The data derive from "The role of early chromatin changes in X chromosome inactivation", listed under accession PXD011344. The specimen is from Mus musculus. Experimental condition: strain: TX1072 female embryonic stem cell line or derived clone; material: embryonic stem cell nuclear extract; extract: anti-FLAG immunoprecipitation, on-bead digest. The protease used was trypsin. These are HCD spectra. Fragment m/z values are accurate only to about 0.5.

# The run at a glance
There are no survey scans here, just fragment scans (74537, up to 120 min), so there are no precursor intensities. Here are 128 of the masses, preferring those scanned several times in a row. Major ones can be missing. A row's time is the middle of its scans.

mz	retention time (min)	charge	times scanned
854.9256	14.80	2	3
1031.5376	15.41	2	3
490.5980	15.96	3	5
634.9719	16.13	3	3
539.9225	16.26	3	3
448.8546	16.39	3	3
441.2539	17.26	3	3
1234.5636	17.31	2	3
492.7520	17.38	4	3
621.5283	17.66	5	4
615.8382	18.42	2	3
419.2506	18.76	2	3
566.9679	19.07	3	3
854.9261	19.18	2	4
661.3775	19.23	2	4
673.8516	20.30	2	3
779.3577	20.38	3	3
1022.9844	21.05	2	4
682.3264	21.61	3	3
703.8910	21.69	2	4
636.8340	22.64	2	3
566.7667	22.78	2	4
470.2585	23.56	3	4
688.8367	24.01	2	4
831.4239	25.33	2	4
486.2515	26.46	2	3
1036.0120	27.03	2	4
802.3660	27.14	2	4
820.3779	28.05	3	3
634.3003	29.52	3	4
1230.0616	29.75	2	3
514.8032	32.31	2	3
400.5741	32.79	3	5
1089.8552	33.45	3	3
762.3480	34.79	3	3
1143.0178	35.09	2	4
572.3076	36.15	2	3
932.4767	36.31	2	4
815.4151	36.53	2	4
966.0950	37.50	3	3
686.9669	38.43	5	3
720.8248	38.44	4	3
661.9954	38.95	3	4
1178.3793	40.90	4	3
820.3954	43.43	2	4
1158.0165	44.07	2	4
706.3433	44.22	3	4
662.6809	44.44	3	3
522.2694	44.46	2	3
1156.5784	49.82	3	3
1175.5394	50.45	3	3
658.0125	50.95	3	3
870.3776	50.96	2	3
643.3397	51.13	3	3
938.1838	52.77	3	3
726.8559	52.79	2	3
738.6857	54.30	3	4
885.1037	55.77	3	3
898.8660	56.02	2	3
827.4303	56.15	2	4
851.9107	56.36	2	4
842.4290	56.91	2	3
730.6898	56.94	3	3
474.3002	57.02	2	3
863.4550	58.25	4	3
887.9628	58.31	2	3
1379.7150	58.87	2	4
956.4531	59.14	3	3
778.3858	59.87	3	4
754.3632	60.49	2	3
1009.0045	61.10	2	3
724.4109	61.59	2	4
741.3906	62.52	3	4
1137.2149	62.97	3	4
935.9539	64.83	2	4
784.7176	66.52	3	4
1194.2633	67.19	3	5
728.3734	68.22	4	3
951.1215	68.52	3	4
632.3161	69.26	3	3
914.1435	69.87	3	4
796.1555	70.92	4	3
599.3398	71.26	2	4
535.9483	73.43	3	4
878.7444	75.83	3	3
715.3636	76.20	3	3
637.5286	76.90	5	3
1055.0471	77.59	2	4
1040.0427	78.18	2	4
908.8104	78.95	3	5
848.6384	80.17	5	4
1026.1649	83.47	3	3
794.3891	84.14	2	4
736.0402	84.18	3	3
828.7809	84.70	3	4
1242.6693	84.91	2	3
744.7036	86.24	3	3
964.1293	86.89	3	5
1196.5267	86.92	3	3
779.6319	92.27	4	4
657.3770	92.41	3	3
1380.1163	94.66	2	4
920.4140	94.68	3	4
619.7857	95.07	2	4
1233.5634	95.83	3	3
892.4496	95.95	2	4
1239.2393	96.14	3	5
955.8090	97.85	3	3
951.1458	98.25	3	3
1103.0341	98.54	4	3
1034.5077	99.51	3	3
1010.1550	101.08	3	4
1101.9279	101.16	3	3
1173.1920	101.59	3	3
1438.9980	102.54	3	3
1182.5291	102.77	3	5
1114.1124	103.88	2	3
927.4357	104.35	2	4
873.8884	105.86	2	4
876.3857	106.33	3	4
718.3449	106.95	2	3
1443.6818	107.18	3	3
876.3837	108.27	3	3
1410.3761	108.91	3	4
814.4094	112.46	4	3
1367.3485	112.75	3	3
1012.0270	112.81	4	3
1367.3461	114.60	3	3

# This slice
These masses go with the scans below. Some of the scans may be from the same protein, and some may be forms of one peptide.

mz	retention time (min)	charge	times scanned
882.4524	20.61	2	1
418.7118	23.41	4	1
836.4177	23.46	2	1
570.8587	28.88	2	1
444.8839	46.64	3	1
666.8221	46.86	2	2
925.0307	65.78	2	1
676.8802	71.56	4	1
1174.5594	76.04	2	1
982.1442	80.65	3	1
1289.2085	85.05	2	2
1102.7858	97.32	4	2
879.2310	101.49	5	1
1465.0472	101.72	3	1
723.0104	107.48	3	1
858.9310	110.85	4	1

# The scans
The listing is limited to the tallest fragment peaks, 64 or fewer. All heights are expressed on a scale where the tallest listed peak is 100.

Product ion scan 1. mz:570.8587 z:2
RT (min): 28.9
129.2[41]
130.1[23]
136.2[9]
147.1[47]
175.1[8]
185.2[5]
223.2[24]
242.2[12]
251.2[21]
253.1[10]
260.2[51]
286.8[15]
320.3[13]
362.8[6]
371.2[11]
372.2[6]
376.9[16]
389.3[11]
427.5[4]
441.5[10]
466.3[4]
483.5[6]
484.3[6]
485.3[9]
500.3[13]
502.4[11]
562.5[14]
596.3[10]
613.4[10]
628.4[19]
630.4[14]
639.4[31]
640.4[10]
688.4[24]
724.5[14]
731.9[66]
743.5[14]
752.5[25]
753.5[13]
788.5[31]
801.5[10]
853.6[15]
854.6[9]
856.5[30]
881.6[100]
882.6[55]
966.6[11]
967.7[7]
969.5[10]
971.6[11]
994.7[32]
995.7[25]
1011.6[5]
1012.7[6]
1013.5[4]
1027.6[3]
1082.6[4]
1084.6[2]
Ions assigned:
  147.1 y1
  260.2 y2
  389.3 y3
  502.4 y4
  630.4 y5
  743.5 y6
  1027.6 y8
  639.4 b5
  320.3 b5²⁺
  752.5 b6
  376.9 b6²⁺
  881.6 b7
  441.5 b7²⁺
  994.7 b8
  129.2 y1-H2O
  371.2 y3-H2O
  484.3 y4-H2O
  485.3 y4-NH3
  613.4 y5-NH3
  427.5 y7-H2O²⁺
  253.1 b2-NH3
  724.5 a6
  966.6 a8
  242.2 a2 or y2-H2O
  853.6 y7-H2O or a7
  640.4 b5 M+1
  753.5 b6 M+1
  882.6 b7 M+1
  995.7 b8 M+1
Possible sequences:
1. LRQLQLELK (prob. 99%)

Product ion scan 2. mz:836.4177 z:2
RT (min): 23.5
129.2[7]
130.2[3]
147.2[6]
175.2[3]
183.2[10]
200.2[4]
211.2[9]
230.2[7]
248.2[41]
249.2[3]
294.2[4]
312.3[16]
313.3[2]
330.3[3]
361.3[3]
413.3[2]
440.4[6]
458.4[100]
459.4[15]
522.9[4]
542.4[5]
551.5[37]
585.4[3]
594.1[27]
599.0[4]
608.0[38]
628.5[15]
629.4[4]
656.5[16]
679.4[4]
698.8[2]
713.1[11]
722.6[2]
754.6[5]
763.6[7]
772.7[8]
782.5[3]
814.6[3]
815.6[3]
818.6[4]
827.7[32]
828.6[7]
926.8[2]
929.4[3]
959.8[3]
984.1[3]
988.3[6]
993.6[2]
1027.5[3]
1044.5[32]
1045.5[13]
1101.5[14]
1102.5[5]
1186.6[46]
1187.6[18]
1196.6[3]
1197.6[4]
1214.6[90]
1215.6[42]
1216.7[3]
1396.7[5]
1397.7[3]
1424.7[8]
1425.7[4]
Ions assigned:
  147.2 y1
  248.2 y2
  361.3 y3
  458.4 y4
  628.5 y6
  993.6 y9
  413.3 b4
  542.4 b5
  679.4 b6
  782.5 b7
  929.4 b8
  1044.5 b9
  1101.5 b10
  551.5 b10²⁺
  1214.6 b11
  608.0 b11²⁺
  656.5 b12²⁺
  1424.7 b13
  713.1 b13²⁺
  129.2 y1-H2O
  230.2 y2-H2O
  440.4 y4-H2O
  1027.5 b9-NH3
  1196.6 b11-H2O
  1197.6 b11-NH3
  1186.6 a11
  1396.7 a13
  827.7 precursor-H2O²⁺
  459.4 y4 M+1
  629.4 y6 M+1
  1045.5 b9 M+1
  1102.5 b10 M+1
  1215.6 b11 M+1
  1425.7 b13 M+1
Possible sequences:
1. AANREHCFDGIPITK (prob. 99%)

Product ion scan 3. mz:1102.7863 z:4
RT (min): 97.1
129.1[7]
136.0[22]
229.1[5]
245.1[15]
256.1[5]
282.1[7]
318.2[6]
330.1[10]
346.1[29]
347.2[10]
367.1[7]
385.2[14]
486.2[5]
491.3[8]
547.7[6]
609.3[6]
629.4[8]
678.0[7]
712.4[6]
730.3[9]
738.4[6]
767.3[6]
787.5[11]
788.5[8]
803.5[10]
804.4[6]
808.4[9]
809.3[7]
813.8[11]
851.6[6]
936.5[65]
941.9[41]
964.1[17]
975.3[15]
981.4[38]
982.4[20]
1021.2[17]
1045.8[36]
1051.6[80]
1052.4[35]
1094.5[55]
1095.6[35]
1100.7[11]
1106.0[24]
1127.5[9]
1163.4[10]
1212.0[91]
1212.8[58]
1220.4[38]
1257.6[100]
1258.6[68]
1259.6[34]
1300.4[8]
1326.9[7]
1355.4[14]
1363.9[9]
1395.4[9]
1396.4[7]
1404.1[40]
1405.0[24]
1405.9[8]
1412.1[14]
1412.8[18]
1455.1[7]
Ions assigned:
  346.1 y6²⁺
  787.5 y7
  1127.5 y20²⁺
  1163.4 y21²⁺
  1212.0 y22²⁺
  808.4 y22³⁺
  1326.9 y24²⁺
  1355.4 y25²⁺
  1404.1 y26²⁺
  936.5 y26³⁺
  1051.6 y29³⁺
  1106.0 y30³⁺
  609.3 b5
  981.4 b8
  491.3 b8²⁺
  1094.5 b9
  547.7 b9²⁺
  1257.6 b10
  629.4 b10²⁺
  678.0 b11²⁺
  136.0 immonium Y
  982.4 b8 M+1
  1095.6 b9 M+1
  1258.6 b10 M+1
Possible sequences:
1. RSDSYQEDIYPM(+15.99)TPGTEPALTPDEWLGGINRDPVLMSLK (prob. 65%)
2. RSDSYQEDIYPMTPGTEPALTPDEWLGGINRDPVLM(+15.99)SLK (prob. 20%)

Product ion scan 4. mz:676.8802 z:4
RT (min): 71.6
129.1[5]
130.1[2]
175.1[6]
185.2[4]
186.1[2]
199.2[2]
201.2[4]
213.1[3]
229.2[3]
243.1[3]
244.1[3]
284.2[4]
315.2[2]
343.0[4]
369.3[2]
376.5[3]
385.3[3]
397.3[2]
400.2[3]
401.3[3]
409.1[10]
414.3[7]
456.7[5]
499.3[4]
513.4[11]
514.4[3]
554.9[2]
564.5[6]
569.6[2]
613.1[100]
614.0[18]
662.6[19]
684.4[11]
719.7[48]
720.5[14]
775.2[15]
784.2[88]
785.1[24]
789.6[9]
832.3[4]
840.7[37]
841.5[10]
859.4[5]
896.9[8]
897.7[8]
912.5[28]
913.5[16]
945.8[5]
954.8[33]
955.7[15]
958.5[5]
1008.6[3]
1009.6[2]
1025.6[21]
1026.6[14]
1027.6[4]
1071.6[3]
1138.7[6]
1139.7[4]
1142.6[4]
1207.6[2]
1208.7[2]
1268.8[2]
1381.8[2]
Ions assigned:
  175.1 y1
  201.2 y3²⁺
  564.5 y9²⁺
  613.1 y10²⁺
  662.6 y11²⁺
  719.7 y12²⁺
  784.2 y13²⁺
  840.7 y14²⁺
  896.9 y15²⁺
  954.8 y16²⁺
  315.2 b3
  414.3 b4
  513.4 b5
  684.4 b7
  912.5 b9
  456.7 b9²⁺
  1025.6 b10
  1138.7 b11
  1381.8 b13
  789.6 b15²⁺
  1207.6 y10-NH3
  775.2 y13-H2O²⁺
  199.2 b2-NH3
  1008.6 b10-NH3
  514.4 b5 M+1
  913.5 b9 M+1
  1009.6 b10-NH3 M+1
  1026.6 b10 M+1
  1139.7 b11 M+1
  1208.7 y10-NH3 M+1
Possible sequences:
1. KSVVVNGIDLLENVPPRTENELLR (prob. 99%)

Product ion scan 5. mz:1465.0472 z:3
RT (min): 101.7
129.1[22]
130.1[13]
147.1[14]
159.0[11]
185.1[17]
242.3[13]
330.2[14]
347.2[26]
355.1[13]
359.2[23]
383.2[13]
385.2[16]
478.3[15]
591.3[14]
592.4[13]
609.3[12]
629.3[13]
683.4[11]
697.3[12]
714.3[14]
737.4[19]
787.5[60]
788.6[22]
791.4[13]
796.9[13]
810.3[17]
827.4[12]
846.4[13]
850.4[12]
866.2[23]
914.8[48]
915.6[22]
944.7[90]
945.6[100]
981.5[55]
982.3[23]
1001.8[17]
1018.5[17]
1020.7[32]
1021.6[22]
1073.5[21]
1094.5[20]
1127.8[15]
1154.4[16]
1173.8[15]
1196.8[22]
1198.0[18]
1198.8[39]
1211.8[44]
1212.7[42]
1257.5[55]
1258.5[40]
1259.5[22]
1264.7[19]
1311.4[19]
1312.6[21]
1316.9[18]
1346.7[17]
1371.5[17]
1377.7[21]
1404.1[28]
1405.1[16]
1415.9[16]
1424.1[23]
Ions assigned:
  147.1 y1
  347.2 y3
  478.3 y4
  787.5 y7
  914.8 y16²⁺
  1020.7 y18²⁺
  1127.8 y20²⁺
  1211.8 y22²⁺
  1404.1 y26²⁺
  359.2 b3
  609.3 b5
  737.4 b6
  866.2 b7
  981.5 b8
  1094.5 b9
  1257.5 b10
  629.3 b10²⁺
  242.3 y2-H2O
  330.2 y3-NH3
  129.1 a1 or y1-H2O
  591.3 y5 or b5-H2O
  159.0 immonium W
  788.6 y7 M+1
  982.3 b8 M+1
  1258.5 b10 M+1
Possible sequences:
1. RSDSYQEDIYPMTPGTEPALTPDEWLGGINRDPVLMSLK with an M+1 precursor (prob. 75%)
2. RSDSYQEDIYPMTPGTEPALTPDEWLGGIN(+0.98)RDPVLMSLK (prob. 10%)

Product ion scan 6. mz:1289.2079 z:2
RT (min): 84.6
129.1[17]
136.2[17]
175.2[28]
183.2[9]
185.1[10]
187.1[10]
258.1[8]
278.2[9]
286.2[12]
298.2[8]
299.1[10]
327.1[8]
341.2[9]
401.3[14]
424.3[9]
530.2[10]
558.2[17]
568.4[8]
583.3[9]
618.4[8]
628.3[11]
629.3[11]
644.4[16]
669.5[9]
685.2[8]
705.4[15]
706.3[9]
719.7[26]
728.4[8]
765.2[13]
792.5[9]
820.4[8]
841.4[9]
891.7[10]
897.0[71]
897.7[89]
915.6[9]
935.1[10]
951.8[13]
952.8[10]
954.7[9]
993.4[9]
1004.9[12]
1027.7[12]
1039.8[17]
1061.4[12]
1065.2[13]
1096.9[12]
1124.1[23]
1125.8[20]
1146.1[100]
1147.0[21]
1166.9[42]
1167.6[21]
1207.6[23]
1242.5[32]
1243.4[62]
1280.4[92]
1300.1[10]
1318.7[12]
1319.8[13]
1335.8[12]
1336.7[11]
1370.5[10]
Ions assigned:
  175.2 y1
  401.3 y3
  530.2 y4
  644.4 y5
  719.7 y12²⁺
  897.0 y15²⁺
  954.7 y16²⁺
  1039.8 y18²⁺
  1146.1 y20²⁺
  187.1 b2
  286.2 b3
  669.5 b7
  1207.6 y10-NH3
  618.4 b12-H2O²⁺
  1335.8 b13-NH3
  1336.7 b13-NH3 M+1
Possible sequences:
1. SVVVNGIDLLENVPPRTENELLR with an M+1 precursor (prob. 99%)

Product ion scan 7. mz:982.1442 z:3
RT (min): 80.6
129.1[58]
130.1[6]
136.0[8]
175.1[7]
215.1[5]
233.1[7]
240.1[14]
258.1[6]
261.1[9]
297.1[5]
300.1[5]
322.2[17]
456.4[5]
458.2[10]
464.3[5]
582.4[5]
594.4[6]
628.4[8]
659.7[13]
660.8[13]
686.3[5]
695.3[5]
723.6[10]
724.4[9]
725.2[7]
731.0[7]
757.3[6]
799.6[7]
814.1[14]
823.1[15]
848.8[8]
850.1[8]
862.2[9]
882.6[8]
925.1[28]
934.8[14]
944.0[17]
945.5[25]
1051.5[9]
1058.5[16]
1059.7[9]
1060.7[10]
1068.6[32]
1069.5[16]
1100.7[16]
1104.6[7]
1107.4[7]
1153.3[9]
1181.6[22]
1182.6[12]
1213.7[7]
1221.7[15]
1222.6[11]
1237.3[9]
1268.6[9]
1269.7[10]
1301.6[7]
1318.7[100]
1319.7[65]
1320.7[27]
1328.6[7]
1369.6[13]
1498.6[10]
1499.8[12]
Ions assigned:
  175.1 y1
  322.2 y2
  582.4 y4
  695.3 y5
  945.5 y7
  1058.5 y8
  1221.7 y9
  1318.7 y10
  882.6 y14²⁺
  925.1 y22³⁺
  1068.6 b9
  1181.6 b10
  1268.6 b11
  1369.6 b12
  1498.6 b13
  814.1 b14²⁺
  944.0 b16²⁺
  1051.5 b9-NH3
  136.0 immonium Y
  1059.7 y8 M+1
  1069.5 b9 M+1
  1182.6 b10 M+1
  1222.6 y9 M+1
  1319.7 y10 M+1
Possible sequences:
1. GDGNIRYYEISTEKPYLSYLMEFR (prob. 99%)

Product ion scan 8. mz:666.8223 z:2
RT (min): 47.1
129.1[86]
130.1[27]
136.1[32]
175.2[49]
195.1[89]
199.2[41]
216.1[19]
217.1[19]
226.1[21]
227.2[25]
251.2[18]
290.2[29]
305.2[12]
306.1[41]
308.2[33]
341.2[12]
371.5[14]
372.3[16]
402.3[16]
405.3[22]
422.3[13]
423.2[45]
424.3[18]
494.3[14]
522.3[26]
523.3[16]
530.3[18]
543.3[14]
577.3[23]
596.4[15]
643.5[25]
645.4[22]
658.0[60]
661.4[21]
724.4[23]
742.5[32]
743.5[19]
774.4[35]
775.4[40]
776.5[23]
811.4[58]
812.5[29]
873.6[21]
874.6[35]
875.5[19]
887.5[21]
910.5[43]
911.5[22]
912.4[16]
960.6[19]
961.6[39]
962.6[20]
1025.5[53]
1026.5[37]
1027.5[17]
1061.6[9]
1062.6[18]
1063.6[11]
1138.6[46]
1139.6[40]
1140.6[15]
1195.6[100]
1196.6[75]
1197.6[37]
Ions assigned:
  175.2 y1
  724.4 y6
  811.4 y7
  910.5 y8
  1025.5 y9
  1138.6 y10
  1195.6 y11
  195.1 b2
  308.2 b3
  423.2 b4
  522.3 b5
  912.4 b9
  290.2 b3-H2O
  405.3 b4-H2O
  494.3 a5
  305.2 y2-NH3 or b6²⁺
  658.0 precursor-H2O²⁺
  812.5 y7 M+1
  911.5 y8 M+1
  1026.5 y9 M+1
  1139.6 y10 M+1
  1196.6 y11 M+1
Possible sequences:
1. HGLDVSACEVFR (prob. 99%)

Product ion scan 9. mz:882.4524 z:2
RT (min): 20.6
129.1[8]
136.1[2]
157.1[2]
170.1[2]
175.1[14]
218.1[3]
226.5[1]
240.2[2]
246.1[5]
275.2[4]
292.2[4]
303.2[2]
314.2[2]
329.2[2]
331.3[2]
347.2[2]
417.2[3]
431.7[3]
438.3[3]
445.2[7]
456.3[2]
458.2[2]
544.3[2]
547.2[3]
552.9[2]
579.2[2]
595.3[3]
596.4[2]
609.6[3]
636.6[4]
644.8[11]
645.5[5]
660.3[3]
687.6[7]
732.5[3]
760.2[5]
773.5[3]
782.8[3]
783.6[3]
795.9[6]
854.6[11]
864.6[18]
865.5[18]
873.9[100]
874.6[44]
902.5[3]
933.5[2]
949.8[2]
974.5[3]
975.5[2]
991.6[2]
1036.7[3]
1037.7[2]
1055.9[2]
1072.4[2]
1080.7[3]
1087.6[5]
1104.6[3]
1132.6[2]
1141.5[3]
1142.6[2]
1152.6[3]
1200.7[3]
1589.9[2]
Ions assigned:
  175.1 y1
  331.3 y2
  431.7 y7²⁺
  991.6 y8
  1104.6 y9
  552.9 y9²⁺
  609.6 y10²⁺
  644.8 y11²⁺
  760.2 y13²⁺
  246.1 b2
  347.2 b3
  547.2 b5
  660.3 b6
  773.5 b7
  902.5 b8
  1152.6 b10
  1589.9 b14
  157.1 y1-H2O
  314.2 y2-NH3
  595.3 y5-NH3
  732.5 y6-NH3
  974.5 y8-NH3
  1087.6 y9-NH3
  1200.7 y10-NH3
  329.2 b3-H2O
  458.2 b4-H2O
  218.1 a2
  873.9 precursor-H2O²⁺
  975.5 y8-NH3 M+1
Possible sequences:
1. NMTEALLELHGHSRR (prob. 99%)

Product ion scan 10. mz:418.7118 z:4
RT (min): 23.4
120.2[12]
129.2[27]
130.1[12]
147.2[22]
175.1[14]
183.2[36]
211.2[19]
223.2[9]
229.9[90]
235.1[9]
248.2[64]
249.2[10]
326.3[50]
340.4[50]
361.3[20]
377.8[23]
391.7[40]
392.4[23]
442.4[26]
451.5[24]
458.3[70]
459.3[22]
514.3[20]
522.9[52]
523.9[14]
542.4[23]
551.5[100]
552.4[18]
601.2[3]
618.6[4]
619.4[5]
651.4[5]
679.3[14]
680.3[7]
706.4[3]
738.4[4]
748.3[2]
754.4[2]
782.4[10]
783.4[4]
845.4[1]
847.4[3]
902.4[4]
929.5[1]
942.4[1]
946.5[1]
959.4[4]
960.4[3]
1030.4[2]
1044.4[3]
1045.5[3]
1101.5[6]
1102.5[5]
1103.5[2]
The same neutral mass as scan 2, at another charge and at about the same time. Recurring here: that scan's b8, b9, b10, b10²⁺, y1, y2, y3 and y4.
Ions assigned:
  147.2 y1
  248.2 y2
  361.3 y3
  458.3 y4
  229.9 y4²⁺
  377.8 y10³⁺
  679.3 b6
  340.4 b6²⁺
  782.4 b7
  391.7 b7²⁺
  929.5 b8
  1044.4 b9
  522.9 b9²⁺
  1101.5 b10
  551.5 b10²⁺
  651.4 a6
  129.2 y1-H2O or b3²⁺
  542.4 b10-H2O²⁺ or b5
  120.2 immonium F
  459.3 y4 M+1
  680.3 b6 M+1
  783.4 b7 M+1
  1045.5 b9 M+1
  1102.5 b10 M+1
Possible sequences:
1. AANREHCFDGIPITK (prob. 99%)

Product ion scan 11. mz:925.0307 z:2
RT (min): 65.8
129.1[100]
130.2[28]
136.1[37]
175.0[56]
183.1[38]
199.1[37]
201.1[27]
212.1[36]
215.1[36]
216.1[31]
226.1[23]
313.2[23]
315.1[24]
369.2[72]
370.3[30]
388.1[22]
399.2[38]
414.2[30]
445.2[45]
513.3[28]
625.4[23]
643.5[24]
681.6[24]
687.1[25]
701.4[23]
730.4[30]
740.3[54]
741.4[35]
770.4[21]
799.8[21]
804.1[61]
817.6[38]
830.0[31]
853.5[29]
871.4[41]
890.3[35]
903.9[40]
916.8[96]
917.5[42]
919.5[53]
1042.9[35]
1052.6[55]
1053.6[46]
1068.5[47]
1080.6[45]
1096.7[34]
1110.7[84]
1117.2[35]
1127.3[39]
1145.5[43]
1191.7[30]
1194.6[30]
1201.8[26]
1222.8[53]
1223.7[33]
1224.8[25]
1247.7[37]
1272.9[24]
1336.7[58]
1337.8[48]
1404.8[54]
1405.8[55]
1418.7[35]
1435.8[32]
Compared with scan 4, the neutral mass is about 855.44 Da lighter. Recurring here: scan 4's b3, b4, b5 and y1.
Ions assigned:
  175.0 y1
  369.2 y3
  1052.6 y9
  1222.8 y11
  1336.7 y12
  1435.8 y13
  817.6 y15²⁺
  315.1 b3
  414.2 b4
  513.3 b5
  399.2 b8²⁺
  199.1 b2-NH3
  625.4 b12-H2O²⁺
  1053.6 y9 M+1
  1223.7 y11 M+1
  1337.8 y12 M+1
Possible sequences:
1. KSVVVNGIDLLENVPPR (prob. 99%)

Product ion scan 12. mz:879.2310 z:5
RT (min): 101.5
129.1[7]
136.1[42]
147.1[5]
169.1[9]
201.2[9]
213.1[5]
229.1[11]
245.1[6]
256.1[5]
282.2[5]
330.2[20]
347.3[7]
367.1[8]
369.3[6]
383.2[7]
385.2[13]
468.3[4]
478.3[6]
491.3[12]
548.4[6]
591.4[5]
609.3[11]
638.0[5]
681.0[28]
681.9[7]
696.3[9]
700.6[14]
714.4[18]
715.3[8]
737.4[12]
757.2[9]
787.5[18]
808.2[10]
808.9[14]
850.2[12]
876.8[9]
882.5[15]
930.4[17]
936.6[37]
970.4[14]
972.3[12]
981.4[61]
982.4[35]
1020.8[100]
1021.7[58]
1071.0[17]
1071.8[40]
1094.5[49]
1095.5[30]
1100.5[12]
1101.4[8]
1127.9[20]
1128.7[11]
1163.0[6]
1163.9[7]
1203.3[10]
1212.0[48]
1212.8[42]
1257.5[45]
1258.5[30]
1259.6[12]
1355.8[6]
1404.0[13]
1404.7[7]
Ions assigned:
  147.1 y1
  347.3 y3
  478.3 y4
  787.5 y7
  700.6 y13²⁺
  757.2 y14²⁺
  850.2 y15²⁺
  972.3 y17²⁺
  1020.8 y18²⁺
  1071.0 y19²⁺
  1127.9 y20²⁺
  1163.0 y21²⁺
  1212.0 y22²⁺
  808.2 y22³⁺
  1404.0 y26²⁺
  936.6 y26³⁺
  1100.5 y30³⁺
  609.3 b5
  737.4 b6
  369.3 b6²⁺
  981.4 b8
  491.3 b8²⁺
  1094.5 b9
  1257.5 b10
  330.2 y3-NH3
  136.1 immonium Y
  982.4 b8 M+1
  1095.5 b9 M+1
  1258.5 b10 M+1
Possible sequences:
1. RSDSYQEDIYPMTPGTEPALTPDEWLGGINRDPVLMSLK (prob. 99%)

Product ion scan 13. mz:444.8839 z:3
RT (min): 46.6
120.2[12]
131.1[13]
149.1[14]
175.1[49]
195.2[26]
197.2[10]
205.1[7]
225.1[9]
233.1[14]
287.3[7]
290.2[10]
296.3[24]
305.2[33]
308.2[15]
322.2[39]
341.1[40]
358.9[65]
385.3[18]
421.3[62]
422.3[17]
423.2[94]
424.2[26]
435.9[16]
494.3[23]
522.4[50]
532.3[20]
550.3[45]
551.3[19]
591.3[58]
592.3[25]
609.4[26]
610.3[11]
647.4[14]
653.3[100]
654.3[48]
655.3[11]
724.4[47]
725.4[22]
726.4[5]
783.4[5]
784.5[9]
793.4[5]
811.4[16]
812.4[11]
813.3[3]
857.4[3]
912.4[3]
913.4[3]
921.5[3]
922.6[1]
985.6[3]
The same neutral mass as scan 8, in a different charge state and at about the same time. Shared peaks include that scan's b2, b3, b4, b5, b9, y1, y6 and y7.
Ions assigned:
  175.1 y1
  322.2 y2
  421.3 y3
  550.3 y4
  653.3 y5
  724.4 y6
  811.4 y7
  195.2 b2
  308.2 b3
  423.2 b4
  522.4 b5
  609.4 b6
  305.2 b6²⁺
  341.1 b7²⁺
  783.4 b8
  912.4 b9
  532.3 y4-H2O
  793.4 y7-H2O
  290.2 b3-H2O
  591.3 b6-H2O
  296.3 b6-H2O²⁺
  494.3 a5
  120.2 immonium F
  422.3 y3 M+1
  424.2 b4 M+1
  551.3 y4 M+1
  592.3 b6-H2O M+1
  610.3 b6 M+1
  654.3 y5 M+1
  725.4 y6 M+1
  812.4 y7 M+1
Possible sequences:
1. HGLDVSACEVFR (prob. 99%)

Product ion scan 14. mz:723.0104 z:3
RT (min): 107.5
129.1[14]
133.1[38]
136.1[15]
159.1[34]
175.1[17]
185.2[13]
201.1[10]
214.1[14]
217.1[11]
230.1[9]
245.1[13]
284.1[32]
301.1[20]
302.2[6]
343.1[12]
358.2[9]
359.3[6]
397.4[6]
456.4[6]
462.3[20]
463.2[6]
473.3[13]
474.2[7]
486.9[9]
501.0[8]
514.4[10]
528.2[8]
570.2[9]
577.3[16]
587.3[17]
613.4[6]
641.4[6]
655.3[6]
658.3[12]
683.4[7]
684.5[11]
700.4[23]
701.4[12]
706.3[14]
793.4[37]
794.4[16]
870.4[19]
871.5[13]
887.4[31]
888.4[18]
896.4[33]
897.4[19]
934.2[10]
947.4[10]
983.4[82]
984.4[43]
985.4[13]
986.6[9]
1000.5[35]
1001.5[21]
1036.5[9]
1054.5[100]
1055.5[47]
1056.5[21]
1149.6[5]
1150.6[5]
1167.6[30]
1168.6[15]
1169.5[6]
Ions assigned:
  175.1 y1
  462.3 y4
  577.3 y5
  706.3 y6
  793.4 y7
  397.4 y7²⁺
  896.4 y8
  983.4 y9
  1054.5 y10
  1167.6 y11
  934.2 y17²⁺
  301.1 b2
  658.3 b5
  887.4 b7
  1000.5 b8
  947.4 b17²⁺
  343.1 y3-H2O
  1036.5 y10-H2O
  1149.6 y11-H2O
  1150.6 y11-NH3
  284.1 b2-NH3
  870.4 b7-NH3
  159.1 immonium W
  463.2 y4 M+1
  794.4 y7 M+1
  871.5 b7-NH3 M+1
  888.4 b7 M+1
  897.4 y8 M+1
  984.4 y9 M+1
  1001.5 b8 M+1
  1055.5 y10 M+1
  1168.6 y11 M+1
Possible sequences:
1. WNPFIDNIIASCSEDTSVR (prob. 99%)

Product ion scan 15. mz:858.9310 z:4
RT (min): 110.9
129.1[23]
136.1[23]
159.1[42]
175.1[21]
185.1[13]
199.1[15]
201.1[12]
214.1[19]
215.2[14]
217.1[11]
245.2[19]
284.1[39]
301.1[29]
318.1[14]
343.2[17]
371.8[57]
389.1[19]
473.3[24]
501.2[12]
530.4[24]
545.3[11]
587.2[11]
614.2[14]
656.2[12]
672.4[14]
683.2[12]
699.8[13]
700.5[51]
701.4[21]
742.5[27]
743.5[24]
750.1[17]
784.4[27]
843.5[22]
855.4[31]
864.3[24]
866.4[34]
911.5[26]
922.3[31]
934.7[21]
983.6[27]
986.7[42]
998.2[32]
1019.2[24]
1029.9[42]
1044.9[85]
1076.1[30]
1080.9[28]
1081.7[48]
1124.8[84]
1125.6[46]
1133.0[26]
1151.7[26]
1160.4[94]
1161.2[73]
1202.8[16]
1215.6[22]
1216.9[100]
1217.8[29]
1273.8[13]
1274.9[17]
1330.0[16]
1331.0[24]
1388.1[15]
Ions assigned:
  175.1 y1
  473.3 y4
  530.4 y5
  742.5 y7
  371.8 y7²⁺
  855.4 y8
  864.3 y15²⁺
  1029.9 y18²⁺
  1124.8 y20²⁺
  750.1 y20³⁺
  1160.4 y21²⁺
  1216.9 y22²⁺
  1330.0 y24²⁺
  1388.1 y25²⁺
  1044.9 y28³⁺
  301.1 b2
  545.3 b4
  284.1 b2-NH3
  1215.6 b21-H2O²⁺
  159.1 immonium W
Possible sequences:
1. WNPFIDNIIASCSEDTSVRIWEIPDGGLKR with an M+1 precursor (prob. 40%)

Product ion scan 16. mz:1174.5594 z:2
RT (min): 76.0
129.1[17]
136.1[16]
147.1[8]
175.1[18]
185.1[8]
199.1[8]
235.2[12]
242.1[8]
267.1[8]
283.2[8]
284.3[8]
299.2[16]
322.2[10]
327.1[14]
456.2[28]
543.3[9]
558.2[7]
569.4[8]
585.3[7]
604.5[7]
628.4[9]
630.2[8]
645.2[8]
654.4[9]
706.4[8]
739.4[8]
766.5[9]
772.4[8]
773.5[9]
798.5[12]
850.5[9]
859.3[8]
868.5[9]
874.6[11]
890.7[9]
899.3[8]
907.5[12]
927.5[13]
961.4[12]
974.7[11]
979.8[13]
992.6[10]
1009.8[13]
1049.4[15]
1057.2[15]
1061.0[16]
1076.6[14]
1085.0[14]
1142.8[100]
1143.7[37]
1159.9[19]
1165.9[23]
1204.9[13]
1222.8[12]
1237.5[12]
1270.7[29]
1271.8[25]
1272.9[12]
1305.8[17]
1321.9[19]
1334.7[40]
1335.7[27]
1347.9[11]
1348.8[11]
Ions assigned:
  175.1 y1
  322.2 y2
  874.6 y6
  961.4 y7
  1237.5 y9
  1334.7 y10
  890.7 y14²⁺
  327.1 b2
  456.2 b3
  569.4 b4
  739.4 b6-H2O
  868.5 b7-H2O
  299.2 a2
  628.4 a5
  1165.9 precursor-H2O²⁺
  1335.7 y10 M+1
Possible sequences:
1. YYEISTEKPYLSYLM(+15.99)EFR (prob. 99%)

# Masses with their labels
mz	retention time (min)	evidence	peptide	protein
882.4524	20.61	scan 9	NMTEALLELHGHSRR	Coro2b
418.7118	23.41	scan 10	AANREHCFDGIPITK	Coro2b
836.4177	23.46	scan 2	AANREHCFDGIPITK	Coro2b
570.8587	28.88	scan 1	LRQLQLELK	Coro2b
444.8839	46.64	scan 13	HGLDVSACEVFR	Coro2b
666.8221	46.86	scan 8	HGLDVSACEVFR	Coro2b
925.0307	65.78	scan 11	KSVVVNGIDLLENVPPR	Coro2b
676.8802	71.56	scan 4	KSVVVNGIDLLENVPPRTENELLR	Coro2b
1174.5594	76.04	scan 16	YYEISTEKPYLSYLM(+15.99)EFR	Coro2b
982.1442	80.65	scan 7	GDGNIRYYEISTEKPYLSYLMEFR	Coro2b
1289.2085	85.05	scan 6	SVVVNGIDLLENVPPRTENELLR with an M+1 precursor	Coro2b
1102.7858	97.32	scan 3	RSDSYQEDIYPM(+15.99)TPGTEPALTPDEWLGGINRDPVLMSLK (site uncertain)	Coro2b
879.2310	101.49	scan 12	RSDSYQEDIYPMTPGTEPALTPDEWLGGINRDPVLMSLK	Coro2b
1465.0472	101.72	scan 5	RSDSYQEDIYPMTPGTEPALTPDEWLGGINRDPVLMSLK with an M+1 precursor (uncertain)	Coro2b
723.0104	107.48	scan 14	WNPFIDNIIASCSEDTSVR	Coro2b
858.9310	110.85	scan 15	WNPFIDNIIASCSEDTSVRIWEIPDGGLKR with an M+1 precursor (only a guess)	Coro2b, if the peptide is right

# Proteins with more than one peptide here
- Scans 1, 2, 3, 4, 5, 6, 7, 8, 9, 10, 11, 12, 13, 14 and 16: 11 peptides of Coronin-2B (Coro2b, Q8BH44). These scans cover residues 24-38, 95-113, 125-139, 291-314, 328-339, 360-398, 417-440 and 463-471 of its 480 residues. Scan 15 may belong here too.